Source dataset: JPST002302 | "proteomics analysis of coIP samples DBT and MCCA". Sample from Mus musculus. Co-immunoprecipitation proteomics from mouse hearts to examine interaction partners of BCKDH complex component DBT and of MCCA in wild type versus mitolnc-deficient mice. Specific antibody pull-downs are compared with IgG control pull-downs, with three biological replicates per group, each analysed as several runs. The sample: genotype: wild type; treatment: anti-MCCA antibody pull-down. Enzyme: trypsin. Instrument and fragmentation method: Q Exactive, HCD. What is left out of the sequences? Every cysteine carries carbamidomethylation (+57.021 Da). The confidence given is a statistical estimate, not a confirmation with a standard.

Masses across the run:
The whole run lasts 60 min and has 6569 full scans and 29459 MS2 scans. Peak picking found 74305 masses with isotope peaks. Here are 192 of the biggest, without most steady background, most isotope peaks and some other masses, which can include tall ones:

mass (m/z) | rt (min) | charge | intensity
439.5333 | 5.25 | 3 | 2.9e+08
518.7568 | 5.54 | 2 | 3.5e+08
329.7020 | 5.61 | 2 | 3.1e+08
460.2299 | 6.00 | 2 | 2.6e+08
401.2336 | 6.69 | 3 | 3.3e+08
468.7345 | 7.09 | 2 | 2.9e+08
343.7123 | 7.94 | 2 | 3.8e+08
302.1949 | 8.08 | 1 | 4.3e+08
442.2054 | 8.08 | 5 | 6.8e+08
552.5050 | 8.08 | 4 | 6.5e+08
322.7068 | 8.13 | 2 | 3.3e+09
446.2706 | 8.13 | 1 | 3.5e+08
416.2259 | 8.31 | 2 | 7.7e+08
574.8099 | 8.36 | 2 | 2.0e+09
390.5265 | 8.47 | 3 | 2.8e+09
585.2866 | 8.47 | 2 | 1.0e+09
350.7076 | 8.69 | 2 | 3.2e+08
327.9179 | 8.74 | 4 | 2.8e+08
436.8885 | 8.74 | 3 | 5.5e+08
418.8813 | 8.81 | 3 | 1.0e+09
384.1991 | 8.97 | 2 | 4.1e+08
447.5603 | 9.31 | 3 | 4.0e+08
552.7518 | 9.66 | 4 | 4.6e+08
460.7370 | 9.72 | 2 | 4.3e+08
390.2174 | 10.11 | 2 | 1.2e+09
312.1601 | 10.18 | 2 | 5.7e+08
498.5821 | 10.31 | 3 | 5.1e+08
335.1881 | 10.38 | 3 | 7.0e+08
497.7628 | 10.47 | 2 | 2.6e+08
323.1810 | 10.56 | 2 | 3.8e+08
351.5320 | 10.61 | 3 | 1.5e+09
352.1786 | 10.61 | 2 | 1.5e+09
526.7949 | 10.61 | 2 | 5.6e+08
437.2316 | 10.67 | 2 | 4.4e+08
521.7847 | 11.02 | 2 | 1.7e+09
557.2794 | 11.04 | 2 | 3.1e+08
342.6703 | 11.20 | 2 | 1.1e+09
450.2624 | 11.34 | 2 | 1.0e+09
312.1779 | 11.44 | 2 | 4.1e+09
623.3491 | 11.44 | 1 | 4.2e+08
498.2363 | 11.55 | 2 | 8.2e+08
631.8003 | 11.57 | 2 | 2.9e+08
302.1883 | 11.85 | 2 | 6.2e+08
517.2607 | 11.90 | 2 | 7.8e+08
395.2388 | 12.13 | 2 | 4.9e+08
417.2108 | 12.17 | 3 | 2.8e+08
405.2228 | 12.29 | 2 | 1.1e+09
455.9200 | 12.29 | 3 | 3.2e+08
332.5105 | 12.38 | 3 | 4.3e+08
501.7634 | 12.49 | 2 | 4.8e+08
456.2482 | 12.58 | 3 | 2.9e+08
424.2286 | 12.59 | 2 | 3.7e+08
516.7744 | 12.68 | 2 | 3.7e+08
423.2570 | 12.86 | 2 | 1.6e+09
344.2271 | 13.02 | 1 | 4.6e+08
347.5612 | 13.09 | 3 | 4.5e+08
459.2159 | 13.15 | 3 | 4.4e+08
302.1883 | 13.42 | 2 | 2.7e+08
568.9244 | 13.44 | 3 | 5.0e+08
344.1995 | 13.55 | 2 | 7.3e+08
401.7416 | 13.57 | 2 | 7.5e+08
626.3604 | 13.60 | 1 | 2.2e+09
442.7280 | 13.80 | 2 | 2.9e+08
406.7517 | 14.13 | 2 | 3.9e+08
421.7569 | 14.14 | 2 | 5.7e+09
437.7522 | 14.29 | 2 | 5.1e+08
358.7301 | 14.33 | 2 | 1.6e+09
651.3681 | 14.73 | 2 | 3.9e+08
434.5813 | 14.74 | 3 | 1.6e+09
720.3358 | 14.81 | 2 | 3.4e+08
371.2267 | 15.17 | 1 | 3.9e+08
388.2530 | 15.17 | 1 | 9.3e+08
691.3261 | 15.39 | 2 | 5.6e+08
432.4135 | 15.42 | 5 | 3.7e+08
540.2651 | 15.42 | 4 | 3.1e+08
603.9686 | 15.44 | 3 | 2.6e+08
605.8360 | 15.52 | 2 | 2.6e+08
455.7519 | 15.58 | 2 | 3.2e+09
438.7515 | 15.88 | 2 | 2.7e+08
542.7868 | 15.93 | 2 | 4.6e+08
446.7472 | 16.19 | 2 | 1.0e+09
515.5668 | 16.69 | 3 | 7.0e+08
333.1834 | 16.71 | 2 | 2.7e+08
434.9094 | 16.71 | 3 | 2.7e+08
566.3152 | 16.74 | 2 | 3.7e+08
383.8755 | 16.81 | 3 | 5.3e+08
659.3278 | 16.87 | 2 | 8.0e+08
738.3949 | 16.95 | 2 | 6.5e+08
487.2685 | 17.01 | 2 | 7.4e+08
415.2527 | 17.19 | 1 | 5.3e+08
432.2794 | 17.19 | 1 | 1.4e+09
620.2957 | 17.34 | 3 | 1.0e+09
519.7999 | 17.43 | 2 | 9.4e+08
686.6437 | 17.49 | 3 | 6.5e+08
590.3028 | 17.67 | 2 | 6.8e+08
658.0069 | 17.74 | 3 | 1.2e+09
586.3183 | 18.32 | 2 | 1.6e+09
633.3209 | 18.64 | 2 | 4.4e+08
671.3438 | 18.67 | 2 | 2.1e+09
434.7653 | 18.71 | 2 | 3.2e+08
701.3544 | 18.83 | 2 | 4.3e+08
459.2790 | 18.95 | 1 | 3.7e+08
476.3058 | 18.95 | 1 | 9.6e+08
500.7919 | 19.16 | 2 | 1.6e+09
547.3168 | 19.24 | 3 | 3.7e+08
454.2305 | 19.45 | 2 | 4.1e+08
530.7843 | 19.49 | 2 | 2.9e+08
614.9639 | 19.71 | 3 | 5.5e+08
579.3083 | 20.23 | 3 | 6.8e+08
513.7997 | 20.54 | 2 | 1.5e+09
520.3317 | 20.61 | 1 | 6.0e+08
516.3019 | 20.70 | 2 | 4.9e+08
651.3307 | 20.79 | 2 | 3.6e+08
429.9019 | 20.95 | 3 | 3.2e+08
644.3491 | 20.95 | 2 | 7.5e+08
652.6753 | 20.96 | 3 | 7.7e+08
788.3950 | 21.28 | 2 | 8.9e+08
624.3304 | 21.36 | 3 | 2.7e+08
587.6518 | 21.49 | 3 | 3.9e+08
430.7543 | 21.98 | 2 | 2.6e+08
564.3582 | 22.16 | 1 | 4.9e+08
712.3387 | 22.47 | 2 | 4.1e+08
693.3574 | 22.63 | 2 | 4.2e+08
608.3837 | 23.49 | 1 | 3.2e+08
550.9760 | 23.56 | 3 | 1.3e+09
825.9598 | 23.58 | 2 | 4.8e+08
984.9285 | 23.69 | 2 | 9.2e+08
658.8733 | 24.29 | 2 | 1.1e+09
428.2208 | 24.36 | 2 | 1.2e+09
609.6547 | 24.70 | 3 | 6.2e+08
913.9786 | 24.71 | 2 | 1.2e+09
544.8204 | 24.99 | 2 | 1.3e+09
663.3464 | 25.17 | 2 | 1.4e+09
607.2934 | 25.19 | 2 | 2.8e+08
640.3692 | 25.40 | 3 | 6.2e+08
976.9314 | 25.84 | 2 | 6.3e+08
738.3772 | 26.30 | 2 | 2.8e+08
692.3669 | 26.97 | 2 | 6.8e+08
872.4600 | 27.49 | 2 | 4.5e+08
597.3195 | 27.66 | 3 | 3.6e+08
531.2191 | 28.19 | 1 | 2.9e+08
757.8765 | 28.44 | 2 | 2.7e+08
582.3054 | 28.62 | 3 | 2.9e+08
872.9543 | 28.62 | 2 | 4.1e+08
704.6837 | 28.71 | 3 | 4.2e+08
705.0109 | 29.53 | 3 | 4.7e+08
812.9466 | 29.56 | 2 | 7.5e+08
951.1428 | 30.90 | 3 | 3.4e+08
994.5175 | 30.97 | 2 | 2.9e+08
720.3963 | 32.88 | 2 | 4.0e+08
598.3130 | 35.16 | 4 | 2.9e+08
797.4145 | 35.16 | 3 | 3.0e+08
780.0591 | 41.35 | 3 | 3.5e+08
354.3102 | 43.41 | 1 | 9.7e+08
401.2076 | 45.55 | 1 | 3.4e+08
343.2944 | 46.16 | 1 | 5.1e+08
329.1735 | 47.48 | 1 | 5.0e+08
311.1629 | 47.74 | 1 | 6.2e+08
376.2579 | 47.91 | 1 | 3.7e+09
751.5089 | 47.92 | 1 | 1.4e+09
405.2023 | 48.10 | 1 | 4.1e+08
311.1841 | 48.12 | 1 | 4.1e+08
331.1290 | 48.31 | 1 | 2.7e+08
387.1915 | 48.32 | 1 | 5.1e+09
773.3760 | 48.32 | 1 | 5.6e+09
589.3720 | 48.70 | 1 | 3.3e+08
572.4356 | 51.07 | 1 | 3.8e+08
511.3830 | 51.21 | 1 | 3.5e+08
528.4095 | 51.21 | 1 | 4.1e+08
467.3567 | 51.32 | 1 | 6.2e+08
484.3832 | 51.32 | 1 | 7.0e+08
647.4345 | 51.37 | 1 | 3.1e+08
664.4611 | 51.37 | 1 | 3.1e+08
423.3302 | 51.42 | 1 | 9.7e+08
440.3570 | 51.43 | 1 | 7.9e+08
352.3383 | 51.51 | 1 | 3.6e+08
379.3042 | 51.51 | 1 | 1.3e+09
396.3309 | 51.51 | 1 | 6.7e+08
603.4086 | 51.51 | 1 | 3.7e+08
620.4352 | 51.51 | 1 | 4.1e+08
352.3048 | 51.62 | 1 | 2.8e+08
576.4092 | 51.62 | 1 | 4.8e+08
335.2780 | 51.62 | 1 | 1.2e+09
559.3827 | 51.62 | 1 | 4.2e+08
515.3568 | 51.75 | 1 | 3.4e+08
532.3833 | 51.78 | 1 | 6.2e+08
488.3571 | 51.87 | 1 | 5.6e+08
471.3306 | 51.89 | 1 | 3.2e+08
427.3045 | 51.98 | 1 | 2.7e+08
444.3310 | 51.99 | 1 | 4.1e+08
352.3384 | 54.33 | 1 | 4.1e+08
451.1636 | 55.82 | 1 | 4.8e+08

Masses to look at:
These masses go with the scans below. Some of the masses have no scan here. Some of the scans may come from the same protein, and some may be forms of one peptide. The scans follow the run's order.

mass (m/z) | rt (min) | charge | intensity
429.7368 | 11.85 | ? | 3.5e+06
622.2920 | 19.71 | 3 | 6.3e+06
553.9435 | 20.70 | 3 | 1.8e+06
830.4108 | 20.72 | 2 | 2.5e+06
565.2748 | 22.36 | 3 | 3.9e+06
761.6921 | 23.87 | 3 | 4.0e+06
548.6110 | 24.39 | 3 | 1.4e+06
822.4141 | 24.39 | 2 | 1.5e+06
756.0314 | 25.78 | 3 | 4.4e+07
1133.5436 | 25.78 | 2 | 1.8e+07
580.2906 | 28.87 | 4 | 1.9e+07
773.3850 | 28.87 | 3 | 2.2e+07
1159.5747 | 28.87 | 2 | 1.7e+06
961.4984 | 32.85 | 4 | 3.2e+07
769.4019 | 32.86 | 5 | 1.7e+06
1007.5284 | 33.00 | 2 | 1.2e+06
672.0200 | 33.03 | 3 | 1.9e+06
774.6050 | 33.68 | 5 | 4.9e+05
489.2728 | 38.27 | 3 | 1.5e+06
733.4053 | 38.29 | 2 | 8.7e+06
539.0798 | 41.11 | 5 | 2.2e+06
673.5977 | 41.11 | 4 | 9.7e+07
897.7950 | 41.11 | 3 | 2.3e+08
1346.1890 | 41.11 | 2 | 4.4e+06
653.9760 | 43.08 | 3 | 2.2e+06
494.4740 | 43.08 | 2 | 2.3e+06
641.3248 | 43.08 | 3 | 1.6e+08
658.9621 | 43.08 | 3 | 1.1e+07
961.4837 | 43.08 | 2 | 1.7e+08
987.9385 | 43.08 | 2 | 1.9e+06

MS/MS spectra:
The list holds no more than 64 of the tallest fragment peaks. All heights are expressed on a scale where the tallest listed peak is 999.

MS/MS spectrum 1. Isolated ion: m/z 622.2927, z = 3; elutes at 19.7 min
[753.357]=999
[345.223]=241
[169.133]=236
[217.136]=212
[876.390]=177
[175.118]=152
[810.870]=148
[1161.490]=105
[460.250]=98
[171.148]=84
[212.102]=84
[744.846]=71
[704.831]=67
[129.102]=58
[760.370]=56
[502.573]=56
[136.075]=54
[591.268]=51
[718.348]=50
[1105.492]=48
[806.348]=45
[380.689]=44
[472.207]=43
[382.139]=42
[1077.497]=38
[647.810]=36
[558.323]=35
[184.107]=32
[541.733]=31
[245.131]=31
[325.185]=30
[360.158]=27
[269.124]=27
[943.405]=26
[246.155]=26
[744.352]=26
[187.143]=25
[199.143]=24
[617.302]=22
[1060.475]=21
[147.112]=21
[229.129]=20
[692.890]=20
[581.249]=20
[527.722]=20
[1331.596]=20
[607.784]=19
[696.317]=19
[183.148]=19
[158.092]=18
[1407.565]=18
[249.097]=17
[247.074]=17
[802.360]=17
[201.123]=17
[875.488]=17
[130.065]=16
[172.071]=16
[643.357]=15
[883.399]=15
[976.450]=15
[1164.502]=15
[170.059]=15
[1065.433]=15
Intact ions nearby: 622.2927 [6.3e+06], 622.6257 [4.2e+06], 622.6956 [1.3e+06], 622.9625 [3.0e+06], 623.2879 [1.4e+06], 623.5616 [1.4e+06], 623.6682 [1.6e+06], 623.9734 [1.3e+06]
Candidate: none found

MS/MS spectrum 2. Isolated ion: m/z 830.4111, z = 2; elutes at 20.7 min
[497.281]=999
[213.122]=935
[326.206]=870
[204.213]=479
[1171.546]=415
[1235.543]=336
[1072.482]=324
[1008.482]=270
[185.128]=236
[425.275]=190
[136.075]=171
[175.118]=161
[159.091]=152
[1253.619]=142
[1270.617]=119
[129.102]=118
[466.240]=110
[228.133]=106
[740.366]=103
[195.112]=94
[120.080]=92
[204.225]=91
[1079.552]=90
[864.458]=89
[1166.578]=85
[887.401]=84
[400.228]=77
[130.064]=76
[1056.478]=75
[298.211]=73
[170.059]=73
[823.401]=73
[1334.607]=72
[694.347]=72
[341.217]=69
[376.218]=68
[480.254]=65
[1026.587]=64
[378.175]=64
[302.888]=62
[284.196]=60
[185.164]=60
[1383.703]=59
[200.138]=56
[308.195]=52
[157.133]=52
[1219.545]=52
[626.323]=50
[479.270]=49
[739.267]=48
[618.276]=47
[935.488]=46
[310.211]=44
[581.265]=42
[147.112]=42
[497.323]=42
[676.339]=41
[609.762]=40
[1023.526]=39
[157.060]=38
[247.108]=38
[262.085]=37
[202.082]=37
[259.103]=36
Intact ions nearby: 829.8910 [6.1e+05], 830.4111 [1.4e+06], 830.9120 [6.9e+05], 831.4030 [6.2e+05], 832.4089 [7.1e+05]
Candidate: [Acetyl]-VALVYGQM[Oxidation]NEPPGAR
Confidence: 85%
From: ATP synthase F(1) complex catalytic subunit beta, mitochondrial (Atp5f1b, P56480)
Fragment matches: [(136.08, "Imm-Y"), (175.12, "y1"), (185.13, "a2"), (195.11, "b2-H2O"), (213.12, "b2"), (262.09, "int. M[Oxidation]N"), (284.20, "int. ALV"), (298.21, "a3"), (308.20, "b3-H2O"), (326.21, "b3"), (400.23, "y4"), (425.28, "b4"), (480.25, "y5-NH3"), (497.28, "y5"), (609.76, "y11-NH3 2+"), (618.28, "y11 2+"), (626.32, "y6"), (740.37, "y7"), (823.40, "y8-CH4SO"), (887.40, "y8"), (1008.48, "y10-CH4SO"), (1072.48, "y10"), (1171.55, "y11-CH4SO"), (1235.54, "y11"), (1270.62, "y12-CH4SO"), (1334.61, "y12"), (1383.70, "y13-CH4SO")]

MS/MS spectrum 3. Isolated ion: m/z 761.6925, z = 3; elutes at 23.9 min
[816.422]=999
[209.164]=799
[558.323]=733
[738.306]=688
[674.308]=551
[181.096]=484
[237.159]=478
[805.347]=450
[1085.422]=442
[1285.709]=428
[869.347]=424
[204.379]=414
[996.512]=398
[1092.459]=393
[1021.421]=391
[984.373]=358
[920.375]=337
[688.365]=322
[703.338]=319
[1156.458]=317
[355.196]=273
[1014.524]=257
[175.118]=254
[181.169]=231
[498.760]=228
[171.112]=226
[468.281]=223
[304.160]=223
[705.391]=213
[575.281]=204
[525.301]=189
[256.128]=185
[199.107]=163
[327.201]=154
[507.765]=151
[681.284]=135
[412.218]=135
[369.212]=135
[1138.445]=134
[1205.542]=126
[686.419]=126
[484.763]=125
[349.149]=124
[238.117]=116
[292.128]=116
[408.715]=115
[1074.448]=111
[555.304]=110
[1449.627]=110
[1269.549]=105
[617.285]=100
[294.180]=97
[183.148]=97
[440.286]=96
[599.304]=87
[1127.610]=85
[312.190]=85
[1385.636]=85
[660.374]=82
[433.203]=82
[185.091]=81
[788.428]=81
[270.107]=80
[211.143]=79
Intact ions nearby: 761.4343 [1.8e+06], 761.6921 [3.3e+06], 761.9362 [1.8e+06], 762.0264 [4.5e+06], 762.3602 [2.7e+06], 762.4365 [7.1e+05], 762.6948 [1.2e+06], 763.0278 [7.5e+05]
Candidate: IPSAVGYQPTLATDMGTM[Oxidation]Q[Deamidated]ER
Confidence: 98%
From: ATP synthase F(1) complex catalytic subunit beta, mitochondrial (Atp5f1b, P56480)
Fragment matches: [(175.12, "y1"), (183.15, "a2"), (211.14, "b2"), (238.12, "int. PSA-H2O"), (256.13, "int. PSA"), (294.18, "int. PTL-H2O"), (304.16, "y2"), (312.19, "int. PTL"), (349.15, "int. GYQ"), (355.20, "int. PSAV"), (369.21, "b4"), (412.22, "int. PSAVG"), (433.20, "y3"), (440.29, "a5"), (468.28, "b5"), (525.30, "b6"), (575.28, "int. PSAVGY"), (599.30, "int. PTLATD"), (617.29, "y5-CH4SO"), (660.37, "a7"), (674.31, "y6-CH4SO"), (681.28, "y5"), (688.37, "b7"), (738.31, "y6"), (788.43, "a8"), (805.35, "y7-CH4SO"), (816.42, "b8"), (869.35, "y7"), (920.38, "y8-CH4SO"), (984.37, "y8"), (996.51, "b10-H2O"), (1014.52, "b10"), (1021.42, "y9-CH4SO"), (1085.42, "y9"), (1092.46, "y10-CH4SO"), (1127.61, "b11"), (1138.45, "y10-H2O"), (1156.46, "y10"), (1205.54, "y11-CH4SO"), (1269.55, "y11"), (1449.63, "y13-H2O")]

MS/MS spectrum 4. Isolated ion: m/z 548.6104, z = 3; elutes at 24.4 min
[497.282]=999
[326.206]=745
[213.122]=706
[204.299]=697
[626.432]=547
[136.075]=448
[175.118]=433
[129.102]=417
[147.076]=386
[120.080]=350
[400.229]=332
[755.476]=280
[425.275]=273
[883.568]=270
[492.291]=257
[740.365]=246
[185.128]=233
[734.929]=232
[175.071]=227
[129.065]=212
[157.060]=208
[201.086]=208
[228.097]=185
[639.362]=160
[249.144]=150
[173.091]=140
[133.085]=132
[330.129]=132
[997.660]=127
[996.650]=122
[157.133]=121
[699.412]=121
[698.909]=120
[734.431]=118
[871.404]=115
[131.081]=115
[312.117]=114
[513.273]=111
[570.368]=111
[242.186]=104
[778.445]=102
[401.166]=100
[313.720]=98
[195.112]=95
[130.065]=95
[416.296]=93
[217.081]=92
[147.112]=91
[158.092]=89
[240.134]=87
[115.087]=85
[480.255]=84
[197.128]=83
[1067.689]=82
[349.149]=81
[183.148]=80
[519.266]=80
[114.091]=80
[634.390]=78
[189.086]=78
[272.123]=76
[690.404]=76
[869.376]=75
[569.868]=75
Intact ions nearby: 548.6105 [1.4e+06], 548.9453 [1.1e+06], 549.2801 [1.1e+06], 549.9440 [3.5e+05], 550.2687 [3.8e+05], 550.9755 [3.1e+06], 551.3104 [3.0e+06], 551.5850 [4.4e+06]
Against scan 2, this peptide measures about 16.00 Da lighter. Shared peaks include scan 2's b2, b3, b4, y1, y4, y5 and y7. Moved by the same mass: scan 2's y8 to 871.40.
Candidate: [Acetyl]-VALVYGQMNEPPGAR
Confidence: 90%
From: ATP synthase F(1) complex catalytic subunit beta, mitochondrial (Atp5f1b, P56480)
Fragment matches: [(114.09, "a1"), (136.08, "Imm-Y"), (158.09, "y1-NH3"), (175.12, "y1"), (185.13, "a2"), (195.11, "b2-H2O"), (213.12, "b2"), (249.14, "y5 2+"), (326.21, "b3"), (349.15, "int. YGQ"), (400.23, "y4"), (425.28, "b4"), (480.26, "y5-NH3"), (497.28, "y5"), (740.37, "y7"), (871.40, "y8")]

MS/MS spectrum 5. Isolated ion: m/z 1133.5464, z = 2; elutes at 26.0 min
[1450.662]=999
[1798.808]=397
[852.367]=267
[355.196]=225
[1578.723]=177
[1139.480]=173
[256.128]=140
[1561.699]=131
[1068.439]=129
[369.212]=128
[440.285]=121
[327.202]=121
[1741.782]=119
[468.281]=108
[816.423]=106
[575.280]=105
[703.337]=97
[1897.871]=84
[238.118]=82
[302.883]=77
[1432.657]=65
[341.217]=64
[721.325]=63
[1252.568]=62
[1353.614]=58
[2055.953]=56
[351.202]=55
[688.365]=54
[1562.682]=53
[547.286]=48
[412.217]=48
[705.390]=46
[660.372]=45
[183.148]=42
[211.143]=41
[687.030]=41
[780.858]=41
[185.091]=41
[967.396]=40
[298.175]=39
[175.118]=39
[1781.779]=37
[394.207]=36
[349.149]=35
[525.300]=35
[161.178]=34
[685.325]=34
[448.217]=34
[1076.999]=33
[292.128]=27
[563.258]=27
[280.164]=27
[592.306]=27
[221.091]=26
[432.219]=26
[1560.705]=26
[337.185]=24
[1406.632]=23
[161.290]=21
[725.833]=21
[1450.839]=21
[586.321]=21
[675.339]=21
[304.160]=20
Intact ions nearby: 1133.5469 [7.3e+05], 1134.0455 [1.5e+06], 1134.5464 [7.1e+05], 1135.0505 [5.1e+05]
Relative to scan 3, this peptide measures about 16.98 Da lighter. The peaks in common include that scan's b2, b4, b5, b6, b7, b8, y1 and y2. Shifted by that mass: scan 3's y6 to 721.33, y7 to 852.37, y8 to 967.40, y9 to 1068.44, y10 to 1139.48.
Candidate: IPSAVGYQPTLATDMGTMQER
Confidence: 99%
From: ATP synthase F(1) complex catalytic subunit beta, mitochondrial (Atp5f1b, P56480)
Fragment matches: [(175.12, "y1"), (183.15, "a2"), (185.09, "int. PS"), (211.14, "b2"), (221.09, "int. GY"), (238.12, "int. PSA-H2O"), (256.13, "int. PSA"), (280.16, "b3-H2O"), (292.13, "int. YQ"), (298.18, "b3"), (304.16, "y2"), (341.22, "a4"), (349.15, "int. GYQ"), (351.20, "b4-H2O"), (355.20, "int. PSAV"), (369.21, "b4"), (412.22, "int. PSAVG"), (432.22, "y3"), (440.29, "a5"), (448.22, "int. VGYQ"), (468.28, "b5"), (525.30, "b6"), (563.26, "y4"), (575.28, "int. PSAVGY"), (660.37, "a7"), (688.37, "b7"), (721.33, "y6"), (725.83, "y13 2+"), (780.86, "y14-H2O 2+"), (816.42, "b8"), (852.37, "y7"), (967.40, "y8"), (1068.44, "y9"), (1077.00, "y20 2+"), (1139.48, "y10"), (1252.57, "y11"), (1353.61, "y12"), (1432.66, "y13-H2O"), (1450.66, "y13"), (1560.71, "y14-H2O"), (1561.70, "y14-NH3"), (1578.72, "y14"), (1741.78, "y15"), (1781.78, "y16-NH3"), (1798.81, "y16"), (1897.87, "y17"), (2055.95, "y19")]

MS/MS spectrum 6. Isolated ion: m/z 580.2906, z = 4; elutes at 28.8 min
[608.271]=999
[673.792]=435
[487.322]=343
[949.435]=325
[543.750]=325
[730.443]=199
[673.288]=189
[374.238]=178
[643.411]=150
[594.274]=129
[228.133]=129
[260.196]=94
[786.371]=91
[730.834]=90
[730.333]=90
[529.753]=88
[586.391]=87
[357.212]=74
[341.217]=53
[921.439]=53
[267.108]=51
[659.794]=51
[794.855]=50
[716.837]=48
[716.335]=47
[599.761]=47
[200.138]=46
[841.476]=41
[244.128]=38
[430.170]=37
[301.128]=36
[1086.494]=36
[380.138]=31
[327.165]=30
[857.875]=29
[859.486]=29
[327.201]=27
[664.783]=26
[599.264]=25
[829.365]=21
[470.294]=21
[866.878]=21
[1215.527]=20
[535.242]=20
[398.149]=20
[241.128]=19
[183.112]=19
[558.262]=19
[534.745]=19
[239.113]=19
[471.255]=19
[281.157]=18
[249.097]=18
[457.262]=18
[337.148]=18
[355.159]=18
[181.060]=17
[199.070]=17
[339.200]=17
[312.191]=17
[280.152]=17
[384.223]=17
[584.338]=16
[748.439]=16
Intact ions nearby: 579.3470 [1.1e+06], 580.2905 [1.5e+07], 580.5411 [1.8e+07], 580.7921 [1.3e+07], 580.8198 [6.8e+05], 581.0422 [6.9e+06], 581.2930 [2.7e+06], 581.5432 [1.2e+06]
Candidate: TREGNDLYHEMIESGVINLK
Confidence: 99%
From: ATP synthase F(1) complex catalytic subunit beta, mitochondrial (Atp5f1b, P56480)
Fragment matches: [(200.14, "int. IN-CO"), (228.13, "int. IN"), (239.11, "int. HE-CO"), (241.13, "b2-NH3"), (244.13, "int. SGV"), (249.10, "int. HE-H2O"), (260.20, "y2"), (267.11, "int. HE"), (301.13, "int. YH"), (327.20, "int. VIN"), (337.15, "b6 2+"), (341.22, "int. INL"), (357.21, "y3-NH3"), (374.24, "y3"), (380.14, "int. HEM-H2O"), (384.22, "int. GVIN"), (398.15, "int. HEM"), (430.17, "int. YHE"), (470.29, "y4-NH3"), (487.32, "y4"), (534.75, "b9-H2O 2+"), (535.24, "b9-NH3 2+"), (543.75, "b9 2+"), (558.26, "b5"), (586.39, "y5"), (599.26, "b10-H2O 2+"), (599.76, "b10-NH3 2+"), (608.27, "b10 2+"), (643.41, "y6"), (664.78, "b11-H2O 2+"), (673.29, "b6"), (673.79, "b11 2+"), (730.33, "b12 2+"), (730.44, "y7"), (730.83, "b12 2+ iso1"), (786.37, "b7"), (794.86, "b13 2+"), (829.37, "b14-H2O 2+"), (841.48, "y8-H2O"), (857.88, "b15-H2O 2+"), (859.49, "y8"), (866.88, "b15 2+"), (921.44, "a8"), (949.44, "b8"), (1086.49, "b9"), (1215.53, "b10")]

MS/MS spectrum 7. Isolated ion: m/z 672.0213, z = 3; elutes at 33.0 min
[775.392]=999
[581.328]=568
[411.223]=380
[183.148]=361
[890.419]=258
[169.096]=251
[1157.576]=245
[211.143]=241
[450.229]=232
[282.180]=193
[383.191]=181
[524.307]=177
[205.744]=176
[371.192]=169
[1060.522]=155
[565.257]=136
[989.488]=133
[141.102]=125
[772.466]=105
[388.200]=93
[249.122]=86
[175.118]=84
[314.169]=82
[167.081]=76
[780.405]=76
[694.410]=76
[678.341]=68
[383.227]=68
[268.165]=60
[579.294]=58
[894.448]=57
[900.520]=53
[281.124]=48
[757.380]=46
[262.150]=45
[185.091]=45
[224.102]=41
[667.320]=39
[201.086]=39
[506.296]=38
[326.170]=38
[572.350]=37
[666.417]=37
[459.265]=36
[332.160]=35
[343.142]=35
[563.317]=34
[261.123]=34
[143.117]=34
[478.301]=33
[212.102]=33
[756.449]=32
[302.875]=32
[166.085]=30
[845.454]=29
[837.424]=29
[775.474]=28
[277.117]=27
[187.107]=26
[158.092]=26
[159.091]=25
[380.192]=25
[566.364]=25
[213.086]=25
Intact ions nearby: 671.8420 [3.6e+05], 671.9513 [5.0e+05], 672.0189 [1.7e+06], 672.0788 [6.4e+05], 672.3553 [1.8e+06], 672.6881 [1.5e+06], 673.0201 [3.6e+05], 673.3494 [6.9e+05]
Candidate: [Delta:H(2)C(2)]-AIAELGIYPAVDPLDSTSR
Confidence: 90%
From: ATP synthase F(1) complex catalytic subunit beta, mitochondrial (Atp5f1b, P56480)
Fragment matches: [(141.10, "int. PA-CO"), (158.09, "y1-NH3"), (169.10, "int. PA"), (175.12, "y1"), (183.15, "a2"), (185.09, "int. DP-CO"), (201.09, "int. AE"), (211.14, "b2"), (213.09, "int. DP"), (261.12, "int. YP"), (262.15, "y2"), (268.17, "int. PAV"), (282.18, "b3"), (314.17, "int. IAE"), (326.17, "int. DPL"), (332.16, "int. YPA"), (371.19, "int. AELG"), (383.19, "int. PAVD"), (383.23, "a4"), (388.20, "y7 2+"), (411.22, "b4"), (450.23, "y4"), (506.30, "b5-H2O"), (524.31, "b5"), (563.32, "b6-H2O"), (565.26, "y5"), (579.29, "y11 2+"), (581.33, "b6"), (666.42, "a7"), (678.34, "y6"), (694.41, "b7"), (757.38, "y7-H2O"), (775.39, "y7"), (890.42, "y8"), (989.49, "y9"), (1060.52, "y10"), (1157.58, "y11")]

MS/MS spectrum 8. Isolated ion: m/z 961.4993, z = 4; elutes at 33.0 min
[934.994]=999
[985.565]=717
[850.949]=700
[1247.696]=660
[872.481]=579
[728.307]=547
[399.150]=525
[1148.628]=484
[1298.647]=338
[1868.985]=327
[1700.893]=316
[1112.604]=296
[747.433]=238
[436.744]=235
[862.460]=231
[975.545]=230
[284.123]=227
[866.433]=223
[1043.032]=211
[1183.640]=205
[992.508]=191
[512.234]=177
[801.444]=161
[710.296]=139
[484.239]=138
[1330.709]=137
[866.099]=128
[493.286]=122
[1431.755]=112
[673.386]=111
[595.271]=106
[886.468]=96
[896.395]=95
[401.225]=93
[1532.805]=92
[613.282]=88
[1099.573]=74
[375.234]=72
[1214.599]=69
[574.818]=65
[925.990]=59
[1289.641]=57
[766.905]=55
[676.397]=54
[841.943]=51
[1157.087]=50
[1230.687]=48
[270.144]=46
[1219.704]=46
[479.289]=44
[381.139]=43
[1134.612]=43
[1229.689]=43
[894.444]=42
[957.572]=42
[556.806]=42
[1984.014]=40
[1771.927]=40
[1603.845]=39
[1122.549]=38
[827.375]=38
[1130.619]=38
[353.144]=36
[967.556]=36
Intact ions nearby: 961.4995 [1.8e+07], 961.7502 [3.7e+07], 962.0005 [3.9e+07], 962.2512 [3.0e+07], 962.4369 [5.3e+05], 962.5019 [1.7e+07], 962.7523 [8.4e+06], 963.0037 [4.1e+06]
Candidate: KGSITSVQAIYVPADDLTDPAPATTFAHLDATTVLSR
Confidence: 99%
From: ATP synthase F(1) complex catalytic subunit beta, mitochondrial (Atp5f1b, P56480)
Fragment matches: [(270.14, "int. PAT"), (284.12, "int. PAD"), (375.23, "y3"), (399.15, "int. PADD"), (401.23, "b8 2+"), (436.74, "b9 2+"), (493.29, "b10 2+"), (512.23, "int. PADDL"), (556.81, "y10 2+"), (574.82, "b11 2+"), (613.28, "int. PADDLT"), (673.39, "b7"), (676.40, "y6"), (747.43, "y7"), (766.91, "y14 2+"), (801.44, "b8"), (841.94, "y16-H2O 2+"), (850.95, "y16 2+"), (862.46, "y8"), (866.10, "y25 3+"), (866.43, "y25 3+ iso1"), (872.48, "b9"), (886.47, "y17 2+"), (925.99, "y18-H2O 2+"), (934.99, "y18 2+"), (957.57, "a10"), (967.56, "b10-H2O"), (975.55, "y9"), (985.57, "b10"), (992.51, "y19 2+"), (1043.03, "y20 2+"), (1099.57, "y21 2+"), (1112.60, "y10"), (1130.62, "b11-H2O"), (1148.63, "b11"), (1157.09, "y22 2+"), (1183.64, "y11"), (1214.60, "y23 2+"), (1219.70, "a12"), (1229.69, "b12-H2O"), (1230.69, "b12-H2O iso1"), (1247.70, "b12"), (1289.64, "y25-H2O 2+"), (1298.65, "y25 2+"), (1330.71, "y12"), (1431.76, "y13"), (1532.81, "y14"), (1603.85, "y15"), (1700.89, "y16"), (1771.93, "y17"), (1868.99, "y18"), (1984.01, "y19")]

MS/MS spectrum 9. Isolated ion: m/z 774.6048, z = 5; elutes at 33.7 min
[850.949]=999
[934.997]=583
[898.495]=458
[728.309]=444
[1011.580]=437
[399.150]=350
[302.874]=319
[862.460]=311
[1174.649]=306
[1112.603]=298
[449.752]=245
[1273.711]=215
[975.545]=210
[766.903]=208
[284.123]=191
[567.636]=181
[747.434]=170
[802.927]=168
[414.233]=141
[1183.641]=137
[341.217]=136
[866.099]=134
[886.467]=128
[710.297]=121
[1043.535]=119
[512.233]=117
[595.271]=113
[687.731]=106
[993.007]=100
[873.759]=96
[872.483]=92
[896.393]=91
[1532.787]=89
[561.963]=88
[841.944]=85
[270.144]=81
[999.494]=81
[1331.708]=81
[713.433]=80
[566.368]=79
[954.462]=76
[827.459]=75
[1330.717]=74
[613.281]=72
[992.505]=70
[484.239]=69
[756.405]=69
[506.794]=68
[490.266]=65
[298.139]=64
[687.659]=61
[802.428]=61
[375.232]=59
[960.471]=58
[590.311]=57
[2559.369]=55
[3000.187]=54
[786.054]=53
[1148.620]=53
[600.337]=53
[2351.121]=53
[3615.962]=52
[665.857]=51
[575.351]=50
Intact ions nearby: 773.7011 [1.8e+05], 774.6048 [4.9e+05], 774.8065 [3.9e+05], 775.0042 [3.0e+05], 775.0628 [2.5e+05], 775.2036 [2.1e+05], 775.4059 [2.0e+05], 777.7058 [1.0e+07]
Relative to scan 8, this peptide measures about 26.02 Da heavier. Shared peaks include that scan's y11, y12, y14 2+, y16 2+, y17 2+, y18 2+, y19 2+ and y25 3+. Moved by the same mass, divided by the ion's charge: that scan's b8 to 827.46, b8 2+ to 414.23, b9 to 898.50, b9 2+ to 449.75, b10 to 1011.58.
Candidate: [Delta:H(2)C(2)]-KGSITSVQAIYVPADDLTDPAPATTFAHLDATTVLSR
Confidence: 60%
From: ATP synthase F(1) complex catalytic subunit beta, mitochondrial (Atp5f1b, P56480), if the peptide is right
Fragment matches: [(270.14, "int. PAT"), (284.12, "int. PAD"), (375.23, "y3"), (399.15, "int. PADD"), (414.23, "b8 2+"), (449.75, "b9 2+"), (512.23, "int. PADDL"), (567.64, "y16 3+"), (575.35, "y5"), (600.34, "b6"), (613.28, "int. PADDLT"), (665.86, "y12 2+"), (747.43, "y7"), (766.90, "y14 2+"), (802.43, "y15 2+"), (827.46, "b8"), (841.94, "y16-H2O 2+"), (850.95, "y16 2+"), (862.46, "y8"), (866.10, "y25 3+"), (886.47, "y17 2+"), (898.50, "b9"), (935.00, "y18 2+"), (975.55, "y9"), (992.51, "y19 2+"), (993.01, "y19 2+ iso1"), (1011.58, "b10"), (1112.60, "y10"), (1174.65, "b11"), (1183.64, "y11"), (1273.71, "b12"), (1330.72, "y12")]

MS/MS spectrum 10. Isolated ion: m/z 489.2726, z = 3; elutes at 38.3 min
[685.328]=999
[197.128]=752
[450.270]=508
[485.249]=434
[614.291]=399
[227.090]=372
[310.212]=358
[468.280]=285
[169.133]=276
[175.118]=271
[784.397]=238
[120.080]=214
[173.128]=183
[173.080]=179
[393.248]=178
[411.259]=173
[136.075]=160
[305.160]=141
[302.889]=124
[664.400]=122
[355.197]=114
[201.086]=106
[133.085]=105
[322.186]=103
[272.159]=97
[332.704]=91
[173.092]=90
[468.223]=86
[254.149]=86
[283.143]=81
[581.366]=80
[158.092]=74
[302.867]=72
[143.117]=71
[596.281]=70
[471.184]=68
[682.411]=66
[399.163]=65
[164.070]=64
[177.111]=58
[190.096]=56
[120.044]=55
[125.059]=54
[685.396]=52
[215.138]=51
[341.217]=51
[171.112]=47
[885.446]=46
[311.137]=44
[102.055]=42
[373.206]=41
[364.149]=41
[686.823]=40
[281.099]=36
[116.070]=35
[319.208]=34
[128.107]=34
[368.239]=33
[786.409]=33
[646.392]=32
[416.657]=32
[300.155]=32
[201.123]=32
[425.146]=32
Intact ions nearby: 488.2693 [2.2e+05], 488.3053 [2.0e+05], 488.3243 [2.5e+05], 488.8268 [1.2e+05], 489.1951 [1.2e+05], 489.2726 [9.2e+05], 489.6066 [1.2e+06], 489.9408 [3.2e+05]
Candidate: [Delta:H(2)C(2)]-VALTGLTVAEYFR
Confidence: 90%
From: ATP synthase F(1) complex catalytic subunit beta, mitochondrial (Atp5f1b, P56480)
Fragment matches: [(102.06, "Imm-E"), (120.08, "Imm-F"), (136.08, "Imm-Y"), (143.12, "int. GL-CO"), (158.09, "y1-NH3"), (169.13, "a2"), (171.11, "int. GL"), (173.09, "int. AE-CO"), (173.13, "int. TV-CO"), (175.12, "y1"), (197.13, "b2"), (201.09, "int. AE"), (201.12, "int. TV"), (215.14, "int. LT"), (254.15, "int. LTG-H2O"), (272.16, "int. LTG"), (283.14, "int. YF-CO"), (300.16, "int. VAE"), (305.16, "y2-NH3"), (310.21, "b3"), (311.14, "int. YF"), (322.19, "y2"), (364.15, "int. AEY"), (373.21, "int. TGLT"), (393.25, "b4-H2O"), (411.26, "b4"), (450.27, "b5-H2O"), (468.22, "y3-NH3"), (468.28, "b5"), (485.25, "y3"), (581.37, "b6"), (596.28, "y4-H2O"), (614.29, "y4"), (664.40, "b7-H2O"), (682.41, "b7"), (685.33, "y5"), (784.40, "y6"), (885.45, "y7")]

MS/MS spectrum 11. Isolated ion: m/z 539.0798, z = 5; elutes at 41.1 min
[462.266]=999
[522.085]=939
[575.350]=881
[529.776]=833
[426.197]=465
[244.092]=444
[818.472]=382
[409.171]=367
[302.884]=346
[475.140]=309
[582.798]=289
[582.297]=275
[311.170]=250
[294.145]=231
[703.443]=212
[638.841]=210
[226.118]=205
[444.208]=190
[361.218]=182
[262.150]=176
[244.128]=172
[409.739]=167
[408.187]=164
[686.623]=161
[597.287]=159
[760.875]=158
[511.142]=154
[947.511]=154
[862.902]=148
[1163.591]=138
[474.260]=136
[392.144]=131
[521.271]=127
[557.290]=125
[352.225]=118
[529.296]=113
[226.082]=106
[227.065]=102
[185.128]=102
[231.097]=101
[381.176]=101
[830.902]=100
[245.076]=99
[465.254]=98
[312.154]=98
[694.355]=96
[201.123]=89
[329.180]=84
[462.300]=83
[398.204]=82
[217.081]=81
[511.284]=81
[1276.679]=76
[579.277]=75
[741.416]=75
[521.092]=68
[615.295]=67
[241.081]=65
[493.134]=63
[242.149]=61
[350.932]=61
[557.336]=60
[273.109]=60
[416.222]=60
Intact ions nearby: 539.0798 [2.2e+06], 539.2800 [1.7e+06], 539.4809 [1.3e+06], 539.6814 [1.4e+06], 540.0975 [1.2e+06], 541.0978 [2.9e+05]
Candidate: SLQDIIAILGM[Oxidation]DELSEEDKLTVSR
Confidence: 99%
From: ATP synthase F(1) complex catalytic subunit beta, mitochondrial (Atp5f1b, P56480)
Fragment matches: [(185.13, "int. IA"), (201.12, "b2"), (217.08, "int. SE"), (227.07, "int. DE-H2O"), (242.15, "int. LQ"), (244.09, "int. QD"), (244.13, "int. DK"), (245.08, "int. DE"), (262.15, "y2"), (311.17, "b3-H2O"), (312.15, "b3-NH3"), (329.18, "b3"), (352.23, "y6 2+"), (361.22, "y3"), (409.74, "y7 2+"), (426.20, "b4-H2O"), (444.21, "b4"), (462.27, "y4"), (465.25, "y8-H2O 2+"), (474.26, "y8 2+"), (529.30, "a5"), (529.78, "y9-H2O 2+"), (557.29, "b5"), (557.34, "y5-H2O"), (575.35, "y5"), (582.30, "y10 2+"), (582.80, "y10 2+ iso1"), (638.84, "y11 2+"), (694.36, "y12-H2O 2+"), (703.44, "y6"), (741.42, "b7"), (760.88, "y13 2+"), (818.47, "y7"), (830.90, "y15-CH4SO 2+"), (862.90, "y15 2+"), (947.51, "y8"), (1163.59, "y10"), (1276.68, "y11")]

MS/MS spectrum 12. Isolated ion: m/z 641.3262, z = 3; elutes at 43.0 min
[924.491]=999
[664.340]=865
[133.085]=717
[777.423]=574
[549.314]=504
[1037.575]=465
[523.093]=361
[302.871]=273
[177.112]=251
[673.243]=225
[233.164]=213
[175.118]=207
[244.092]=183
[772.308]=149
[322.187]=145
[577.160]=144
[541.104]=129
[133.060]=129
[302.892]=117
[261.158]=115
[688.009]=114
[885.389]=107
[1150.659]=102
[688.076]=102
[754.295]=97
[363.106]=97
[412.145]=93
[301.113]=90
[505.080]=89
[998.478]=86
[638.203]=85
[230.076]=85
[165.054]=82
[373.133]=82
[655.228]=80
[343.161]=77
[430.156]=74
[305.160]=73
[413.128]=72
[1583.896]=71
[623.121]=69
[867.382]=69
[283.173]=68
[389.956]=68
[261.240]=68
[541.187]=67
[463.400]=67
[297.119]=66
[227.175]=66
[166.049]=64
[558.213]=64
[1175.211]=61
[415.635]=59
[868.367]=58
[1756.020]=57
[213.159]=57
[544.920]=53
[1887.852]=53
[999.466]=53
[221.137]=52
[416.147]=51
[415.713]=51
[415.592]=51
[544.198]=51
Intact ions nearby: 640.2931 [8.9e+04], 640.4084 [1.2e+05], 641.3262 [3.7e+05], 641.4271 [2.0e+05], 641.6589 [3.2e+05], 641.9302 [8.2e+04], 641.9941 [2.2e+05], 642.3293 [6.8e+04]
Candidate: DQEGQDVLLFIDNIFR
Confidence: 99%
From: ATP synthase F(1) complex catalytic subunit beta, mitochondrial (Atp5f1b, P56480)
Fragment matches: [(175.12, "y1"), (213.16, "int. VL"), (227.18, "int. LL"), (230.08, "int. DN"), (233.16, "int. LF-CO"), (244.09, "b2"), (261.16, "int. LF"), (301.11, "int. GQD"), (305.16, "y2-NH3"), (322.19, "y2"), (343.16, "int. QDV"), (373.13, "b3"), (412.15, "b4-H2O"), (413.13, "b4-NH3"), (430.16, "b4"), (541.19, "b5-NH3"), (549.31, "y4"), (558.21, "b5"), (655.23, "b6-H2O"), (664.34, "y5"), (673.24, "b6"), (754.30, "b7-H2O"), (772.31, "b7"), (777.42, "y6"), (867.38, "b8-H2O"), (868.37, "b8-NH3"), (885.39, "b8"), (924.49, "y7"), (998.48, "b9"), (1037.58, "y8"), (1150.66, "y9")]

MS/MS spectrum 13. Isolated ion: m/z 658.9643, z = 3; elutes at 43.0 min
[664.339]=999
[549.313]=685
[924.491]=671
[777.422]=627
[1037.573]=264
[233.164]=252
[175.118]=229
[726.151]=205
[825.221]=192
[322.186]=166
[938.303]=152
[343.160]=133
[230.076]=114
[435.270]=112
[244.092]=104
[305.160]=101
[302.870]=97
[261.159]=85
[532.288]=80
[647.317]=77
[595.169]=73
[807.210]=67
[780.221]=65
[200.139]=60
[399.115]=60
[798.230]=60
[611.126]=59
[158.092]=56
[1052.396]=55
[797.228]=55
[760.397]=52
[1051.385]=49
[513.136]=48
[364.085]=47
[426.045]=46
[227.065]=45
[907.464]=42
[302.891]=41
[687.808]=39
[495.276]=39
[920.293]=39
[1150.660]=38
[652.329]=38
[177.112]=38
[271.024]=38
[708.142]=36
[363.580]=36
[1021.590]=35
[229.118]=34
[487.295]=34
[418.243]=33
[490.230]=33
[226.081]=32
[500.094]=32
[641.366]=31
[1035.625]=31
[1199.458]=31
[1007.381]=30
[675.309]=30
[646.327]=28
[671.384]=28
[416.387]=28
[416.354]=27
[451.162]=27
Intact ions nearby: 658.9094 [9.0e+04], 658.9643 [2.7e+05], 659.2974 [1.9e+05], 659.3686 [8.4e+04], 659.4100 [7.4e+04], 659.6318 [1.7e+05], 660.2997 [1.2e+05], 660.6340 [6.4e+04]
Relative to scan 12, this peptide measures about 52.91 Da heavier. The peaks in common include scan 12's y1, y2, y4, y5, y6, y7, y8 and y9. Moved by the same mass: that scan's b3 to 426.05, b5 to 611.13, b6 to 726.15, b7 to 825.22, b8 to 938.30.
Candidate: DQEGQDVLLFIDNIFR with an iron(III) ion in place of three protons (+52.911 Da) (unlocalised)
Confidence: 90%
From: ATP synthase F(1) complex catalytic subunit beta, mitochondrial (Atp5f1b, P56480)
Fragment matches: [(158.09, "y1-NH3"), (175.12, "y1"), (226.08, "b2-H2O"), (227.07, "b2-NH3"), (229.12, "int. ID"), (230.08, "int. DN"), (233.16, "int. LF-CO"), (244.09, "b2"), (261.16, "int. LF"), (305.16, "y2-NH3"), (322.19, "y2"), (343.16, "int. QDV"), (418.24, "y3-NH3"), (426.05, "b3"), (435.27, "y3"), (490.23, "int. FIDN"), (532.29, "y4-NH3"), (549.31, "y4"), (611.13, "b5"), (646.33, "y5-H2O"), (647.32, "y5-NH3"), (664.34, "y5"), (708.14, "b6-H2O"), (726.15, "b6"), (760.40, "y6-NH3"), (777.42, "y6"), (797.23, "a7"), (807.21, "b7-H2O"), (825.22, "b7"), (907.46, "y7-NH3"), (920.29, "b8-H2O"), (924.49, "y7"), (938.30, "b8"), (1037.57, "y8"), (1051.39, "b9"), (1052.40, "b9 iso1"), (1150.66, "y9")]

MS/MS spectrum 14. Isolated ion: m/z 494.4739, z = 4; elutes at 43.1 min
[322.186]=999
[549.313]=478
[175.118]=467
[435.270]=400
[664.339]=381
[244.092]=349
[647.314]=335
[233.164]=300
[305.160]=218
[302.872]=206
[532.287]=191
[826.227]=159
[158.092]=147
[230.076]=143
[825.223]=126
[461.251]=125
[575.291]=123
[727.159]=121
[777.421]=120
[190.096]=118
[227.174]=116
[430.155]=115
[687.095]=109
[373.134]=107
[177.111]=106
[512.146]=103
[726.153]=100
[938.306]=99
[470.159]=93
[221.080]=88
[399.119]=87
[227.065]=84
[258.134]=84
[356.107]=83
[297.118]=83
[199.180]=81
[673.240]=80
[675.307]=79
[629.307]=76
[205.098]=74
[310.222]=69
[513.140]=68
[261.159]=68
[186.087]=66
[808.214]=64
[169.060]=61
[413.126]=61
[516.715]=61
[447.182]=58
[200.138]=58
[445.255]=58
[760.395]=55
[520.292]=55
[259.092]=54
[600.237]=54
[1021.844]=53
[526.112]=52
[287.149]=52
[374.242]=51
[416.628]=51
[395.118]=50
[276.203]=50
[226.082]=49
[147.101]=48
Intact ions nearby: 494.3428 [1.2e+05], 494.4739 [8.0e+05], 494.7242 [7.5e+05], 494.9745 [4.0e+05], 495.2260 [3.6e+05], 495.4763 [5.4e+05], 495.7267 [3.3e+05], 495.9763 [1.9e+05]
The same neutral mass as scan 13, at another charge and at about the same time. A modification may sit on another residue here, which would move the fragments between the two sites. Shared peaks include that scan's b7, b8, y1, y2, y3, y4, y5 and y6.
Candidate: DQEGQDVLLFIDNIFR with an iron(III) ion in place of three protons (+52.911 Da); the site is not settled
Confidence: 90%
From: ATP synthase F(1) complex catalytic subunit beta, mitochondrial (Atp5f1b, P56480)
Fragment matches: [(158.09, "y1-NH3"), (175.12, "y1"), (186.09, "int. GQ"), (199.18, "int. LL-CO"), (226.08, "b2-H2O"), (227.07, "b2-NH3"), (227.17, "int. LL"), (230.08, "int. DN"), (233.16, "int. LF-CO"), (244.09, "b2"), (261.16, "int. LF"), (305.16, "y2-NH3"), (322.19, "y2"), (356.11, "b3-NH3"), (373.13, "b3"), (374.24, "int. LLF"), (413.13, "b4-NH3"), (430.16, "b4"), (435.27, "y3"), (532.29, "y4-NH3"), (549.31, "y4"), (647.31, "y5-NH3"), (664.34, "y5"), (726.15, "b6"), (760.40, "y6-NH3"), (777.42, "y6"), (825.22, "b7"), (938.31, "b8")]

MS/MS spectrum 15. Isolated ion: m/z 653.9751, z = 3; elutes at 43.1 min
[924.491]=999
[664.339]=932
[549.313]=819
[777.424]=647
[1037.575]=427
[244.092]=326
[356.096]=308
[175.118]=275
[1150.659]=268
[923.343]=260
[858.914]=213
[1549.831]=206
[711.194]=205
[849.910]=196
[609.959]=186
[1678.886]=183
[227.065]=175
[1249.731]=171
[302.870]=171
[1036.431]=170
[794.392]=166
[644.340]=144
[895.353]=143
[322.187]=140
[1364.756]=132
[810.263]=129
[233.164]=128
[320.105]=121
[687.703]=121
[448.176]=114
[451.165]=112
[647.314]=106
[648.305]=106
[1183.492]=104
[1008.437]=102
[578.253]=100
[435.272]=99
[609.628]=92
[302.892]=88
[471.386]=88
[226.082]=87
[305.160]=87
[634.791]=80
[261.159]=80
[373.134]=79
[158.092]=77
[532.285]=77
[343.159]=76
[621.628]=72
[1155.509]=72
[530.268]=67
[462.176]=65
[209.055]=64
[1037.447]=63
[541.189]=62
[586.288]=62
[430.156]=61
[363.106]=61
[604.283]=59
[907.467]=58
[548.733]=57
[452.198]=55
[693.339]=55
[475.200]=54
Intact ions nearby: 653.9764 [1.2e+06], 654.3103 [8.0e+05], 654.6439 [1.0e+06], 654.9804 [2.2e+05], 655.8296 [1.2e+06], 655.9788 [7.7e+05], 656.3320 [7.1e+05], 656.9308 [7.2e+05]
Candidate: unidentified

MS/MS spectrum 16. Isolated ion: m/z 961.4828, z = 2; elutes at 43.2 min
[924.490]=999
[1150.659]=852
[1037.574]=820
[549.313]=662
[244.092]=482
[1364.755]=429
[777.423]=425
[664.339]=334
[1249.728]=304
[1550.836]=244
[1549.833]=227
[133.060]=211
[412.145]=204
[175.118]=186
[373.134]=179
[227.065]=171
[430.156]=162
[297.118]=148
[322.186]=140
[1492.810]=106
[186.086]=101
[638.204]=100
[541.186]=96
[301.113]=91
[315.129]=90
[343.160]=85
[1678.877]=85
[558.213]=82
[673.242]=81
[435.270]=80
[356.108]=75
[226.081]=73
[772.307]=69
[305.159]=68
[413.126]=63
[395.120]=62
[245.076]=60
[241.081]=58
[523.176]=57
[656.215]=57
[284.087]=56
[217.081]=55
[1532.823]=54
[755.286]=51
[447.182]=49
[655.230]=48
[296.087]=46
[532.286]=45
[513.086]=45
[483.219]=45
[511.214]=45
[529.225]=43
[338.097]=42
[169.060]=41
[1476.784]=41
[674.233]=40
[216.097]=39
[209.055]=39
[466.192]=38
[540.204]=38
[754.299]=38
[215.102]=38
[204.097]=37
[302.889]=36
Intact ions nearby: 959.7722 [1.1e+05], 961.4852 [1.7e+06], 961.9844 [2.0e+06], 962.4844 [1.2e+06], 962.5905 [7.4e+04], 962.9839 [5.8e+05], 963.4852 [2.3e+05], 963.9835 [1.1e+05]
The same neutral mass as scan 12, at another charge and at about the same time. Shared peaks include scan 12's y1, y2, y4, y5, y6, y7, y8 and y9.
Candidate: DQEGQDVLLFIDNIFR
Confidence: 99%
From: ATP synthase F(1) complex catalytic subunit beta, mitochondrial (Atp5f1b, P56480)
Fragment matches: [(175.12, "y1"), (186.09, "int. GQ"), (215.10, "int. DV"), (216.10, "a2"), (226.08, "b2-H2O"), (227.07, "b2-NH3"), (244.09, "b2"), (297.12, "int. QEG-H2O"), (301.11, "int. GQD"), (305.16, "y2-NH3"), (315.13, "int. QEG"), (322.19, "y2"), (343.16, "int. QDV"), (356.11, "b3-NH3"), (373.13, "b3"), (412.15, "b4-H2O"), (413.13, "b4-NH3"), (430.16, "b4"), (435.27, "y3"), (532.29, "y4-NH3"), (540.20, "b5-H2O"), (541.19, "b5-NH3"), (549.31, "y4"), (558.21, "b5"), (655.23, "b6-H2O"), (656.22, "b6-NH3"), (664.34, "y5"), (673.24, "b6"), (754.30, "b7-H2O"), (755.29, "b7-NH3"), (772.31, "b7"), (777.42, "y6"), (924.49, "y7"), (1037.57, "y8"), (1150.66, "y9"), (1249.73, "y10"), (1364.76, "y11"), (1492.81, "y12"), (1549.83, "y13"), (1550.84, "y13 iso1"), (1678.88, "y14")]

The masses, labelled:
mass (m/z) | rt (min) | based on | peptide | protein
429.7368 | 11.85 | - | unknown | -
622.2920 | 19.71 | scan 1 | unknown | -
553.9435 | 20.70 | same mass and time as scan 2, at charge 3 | [Acetyl]-VALVYGQM[Oxidation]NEPPGAR | Atp5f1b
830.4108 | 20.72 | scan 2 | [Acetyl]-VALVYGQM[Oxidation]NEPPGAR | Atp5f1b
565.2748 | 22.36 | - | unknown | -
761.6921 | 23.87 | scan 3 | IPSAVGYQPTLATDMGTM[Oxidation]Q[Deamidated]ER | Atp5f1b
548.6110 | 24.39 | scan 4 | [Acetyl]-VALVYGQMNEPPGAR | Atp5f1b
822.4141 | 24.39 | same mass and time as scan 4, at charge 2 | [Acetyl]-VALVYGQMNEPPGAR | Atp5f1b
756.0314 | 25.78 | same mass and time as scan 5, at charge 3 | IPSAVGYQPTLATDMGTMQER | Atp5f1b
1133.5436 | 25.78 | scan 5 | IPSAVGYQPTLATDMGTMQER | Atp5f1b
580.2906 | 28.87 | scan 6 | TREGNDLYHEMIESGVINLK | Atp5f1b
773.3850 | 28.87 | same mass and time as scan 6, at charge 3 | TREGNDLYHEMIESGVINLK | Atp5f1b
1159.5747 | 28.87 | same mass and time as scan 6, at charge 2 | TREGNDLYHEMIESGVINLK | Atp5f1b
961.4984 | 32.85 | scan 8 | KGSITSVQAIYVPADDLTDPAPATTFAHLDATTVLSR | Atp5f1b
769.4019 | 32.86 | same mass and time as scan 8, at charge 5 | KGSITSVQAIYVPADDLTDPAPATTFAHLDATTVLSR | Atp5f1b
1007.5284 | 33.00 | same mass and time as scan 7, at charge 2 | [Delta:H(2)C(2)]-AIAELGIYPAVDPLDSTSR | Atp5f1b
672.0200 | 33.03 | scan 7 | [Delta:H(2)C(2)]-AIAELGIYPAVDPLDSTSR | Atp5f1b
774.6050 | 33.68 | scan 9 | [Delta:H(2)C(2)]-KGSITSVQAIYVPADDLTDPAPATTFAHLDATTVLSR (uncertain) | Atp5f1b, if the peptide is right
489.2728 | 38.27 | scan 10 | [Delta:H(2)C(2)]-VALTGLTVAEYFR | Atp5f1b
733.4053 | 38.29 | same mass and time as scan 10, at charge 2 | [Delta:H(2)C(2)]-VALTGLTVAEYFR | Atp5f1b
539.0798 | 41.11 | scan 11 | SLQDIIAILGM[Oxidation]DELSEEDKLTVSR | Atp5f1b
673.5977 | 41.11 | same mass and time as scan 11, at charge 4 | SLQDIIAILGM[Oxidation]DELSEEDKLTVSR | Atp5f1b
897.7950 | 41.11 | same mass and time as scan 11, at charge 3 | SLQDIIAILGM[Oxidation]DELSEEDKLTVSR | Atp5f1b
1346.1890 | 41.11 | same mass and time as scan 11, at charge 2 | SLQDIIAILGM[Oxidation]DELSEEDKLTVSR | Atp5f1b
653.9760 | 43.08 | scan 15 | unknown | -
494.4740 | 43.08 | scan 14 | DQEGQDVLLFIDNIFR with an iron(III) ion in place of three protons (+52.911 Da) (unlocalised) | Atp5f1b
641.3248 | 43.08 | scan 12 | DQEGQDVLLFIDNIFR | Atp5f1b
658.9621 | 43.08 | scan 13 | DQEGQDVLLFIDNIFR plus an iron(III) ion in place of three protons (+52.911 Da), site not determined | Atp5f1b
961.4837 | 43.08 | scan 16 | DQEGQDVLLFIDNIFR | Atp5f1b
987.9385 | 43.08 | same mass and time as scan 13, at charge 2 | DQEGQDVLLFIDNIFR with an iron(III) ion in place of three protons (+52.911 Da); the site is not settled | Atp5f1b

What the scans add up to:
- Scans 2, 3, 4, 5, 6, 7, 8, 10, 11, 12, 13, 14 and 16: 8 peptides of ATP synthase F(1) complex catalytic subunit beta, mitochondrial (Atp5f1b, P56480). These scans cover residues 240-259, 265-279, 282-310, 325-345, 351-406 and 433-456 of its 529 residues. Scan 9 may belong here too.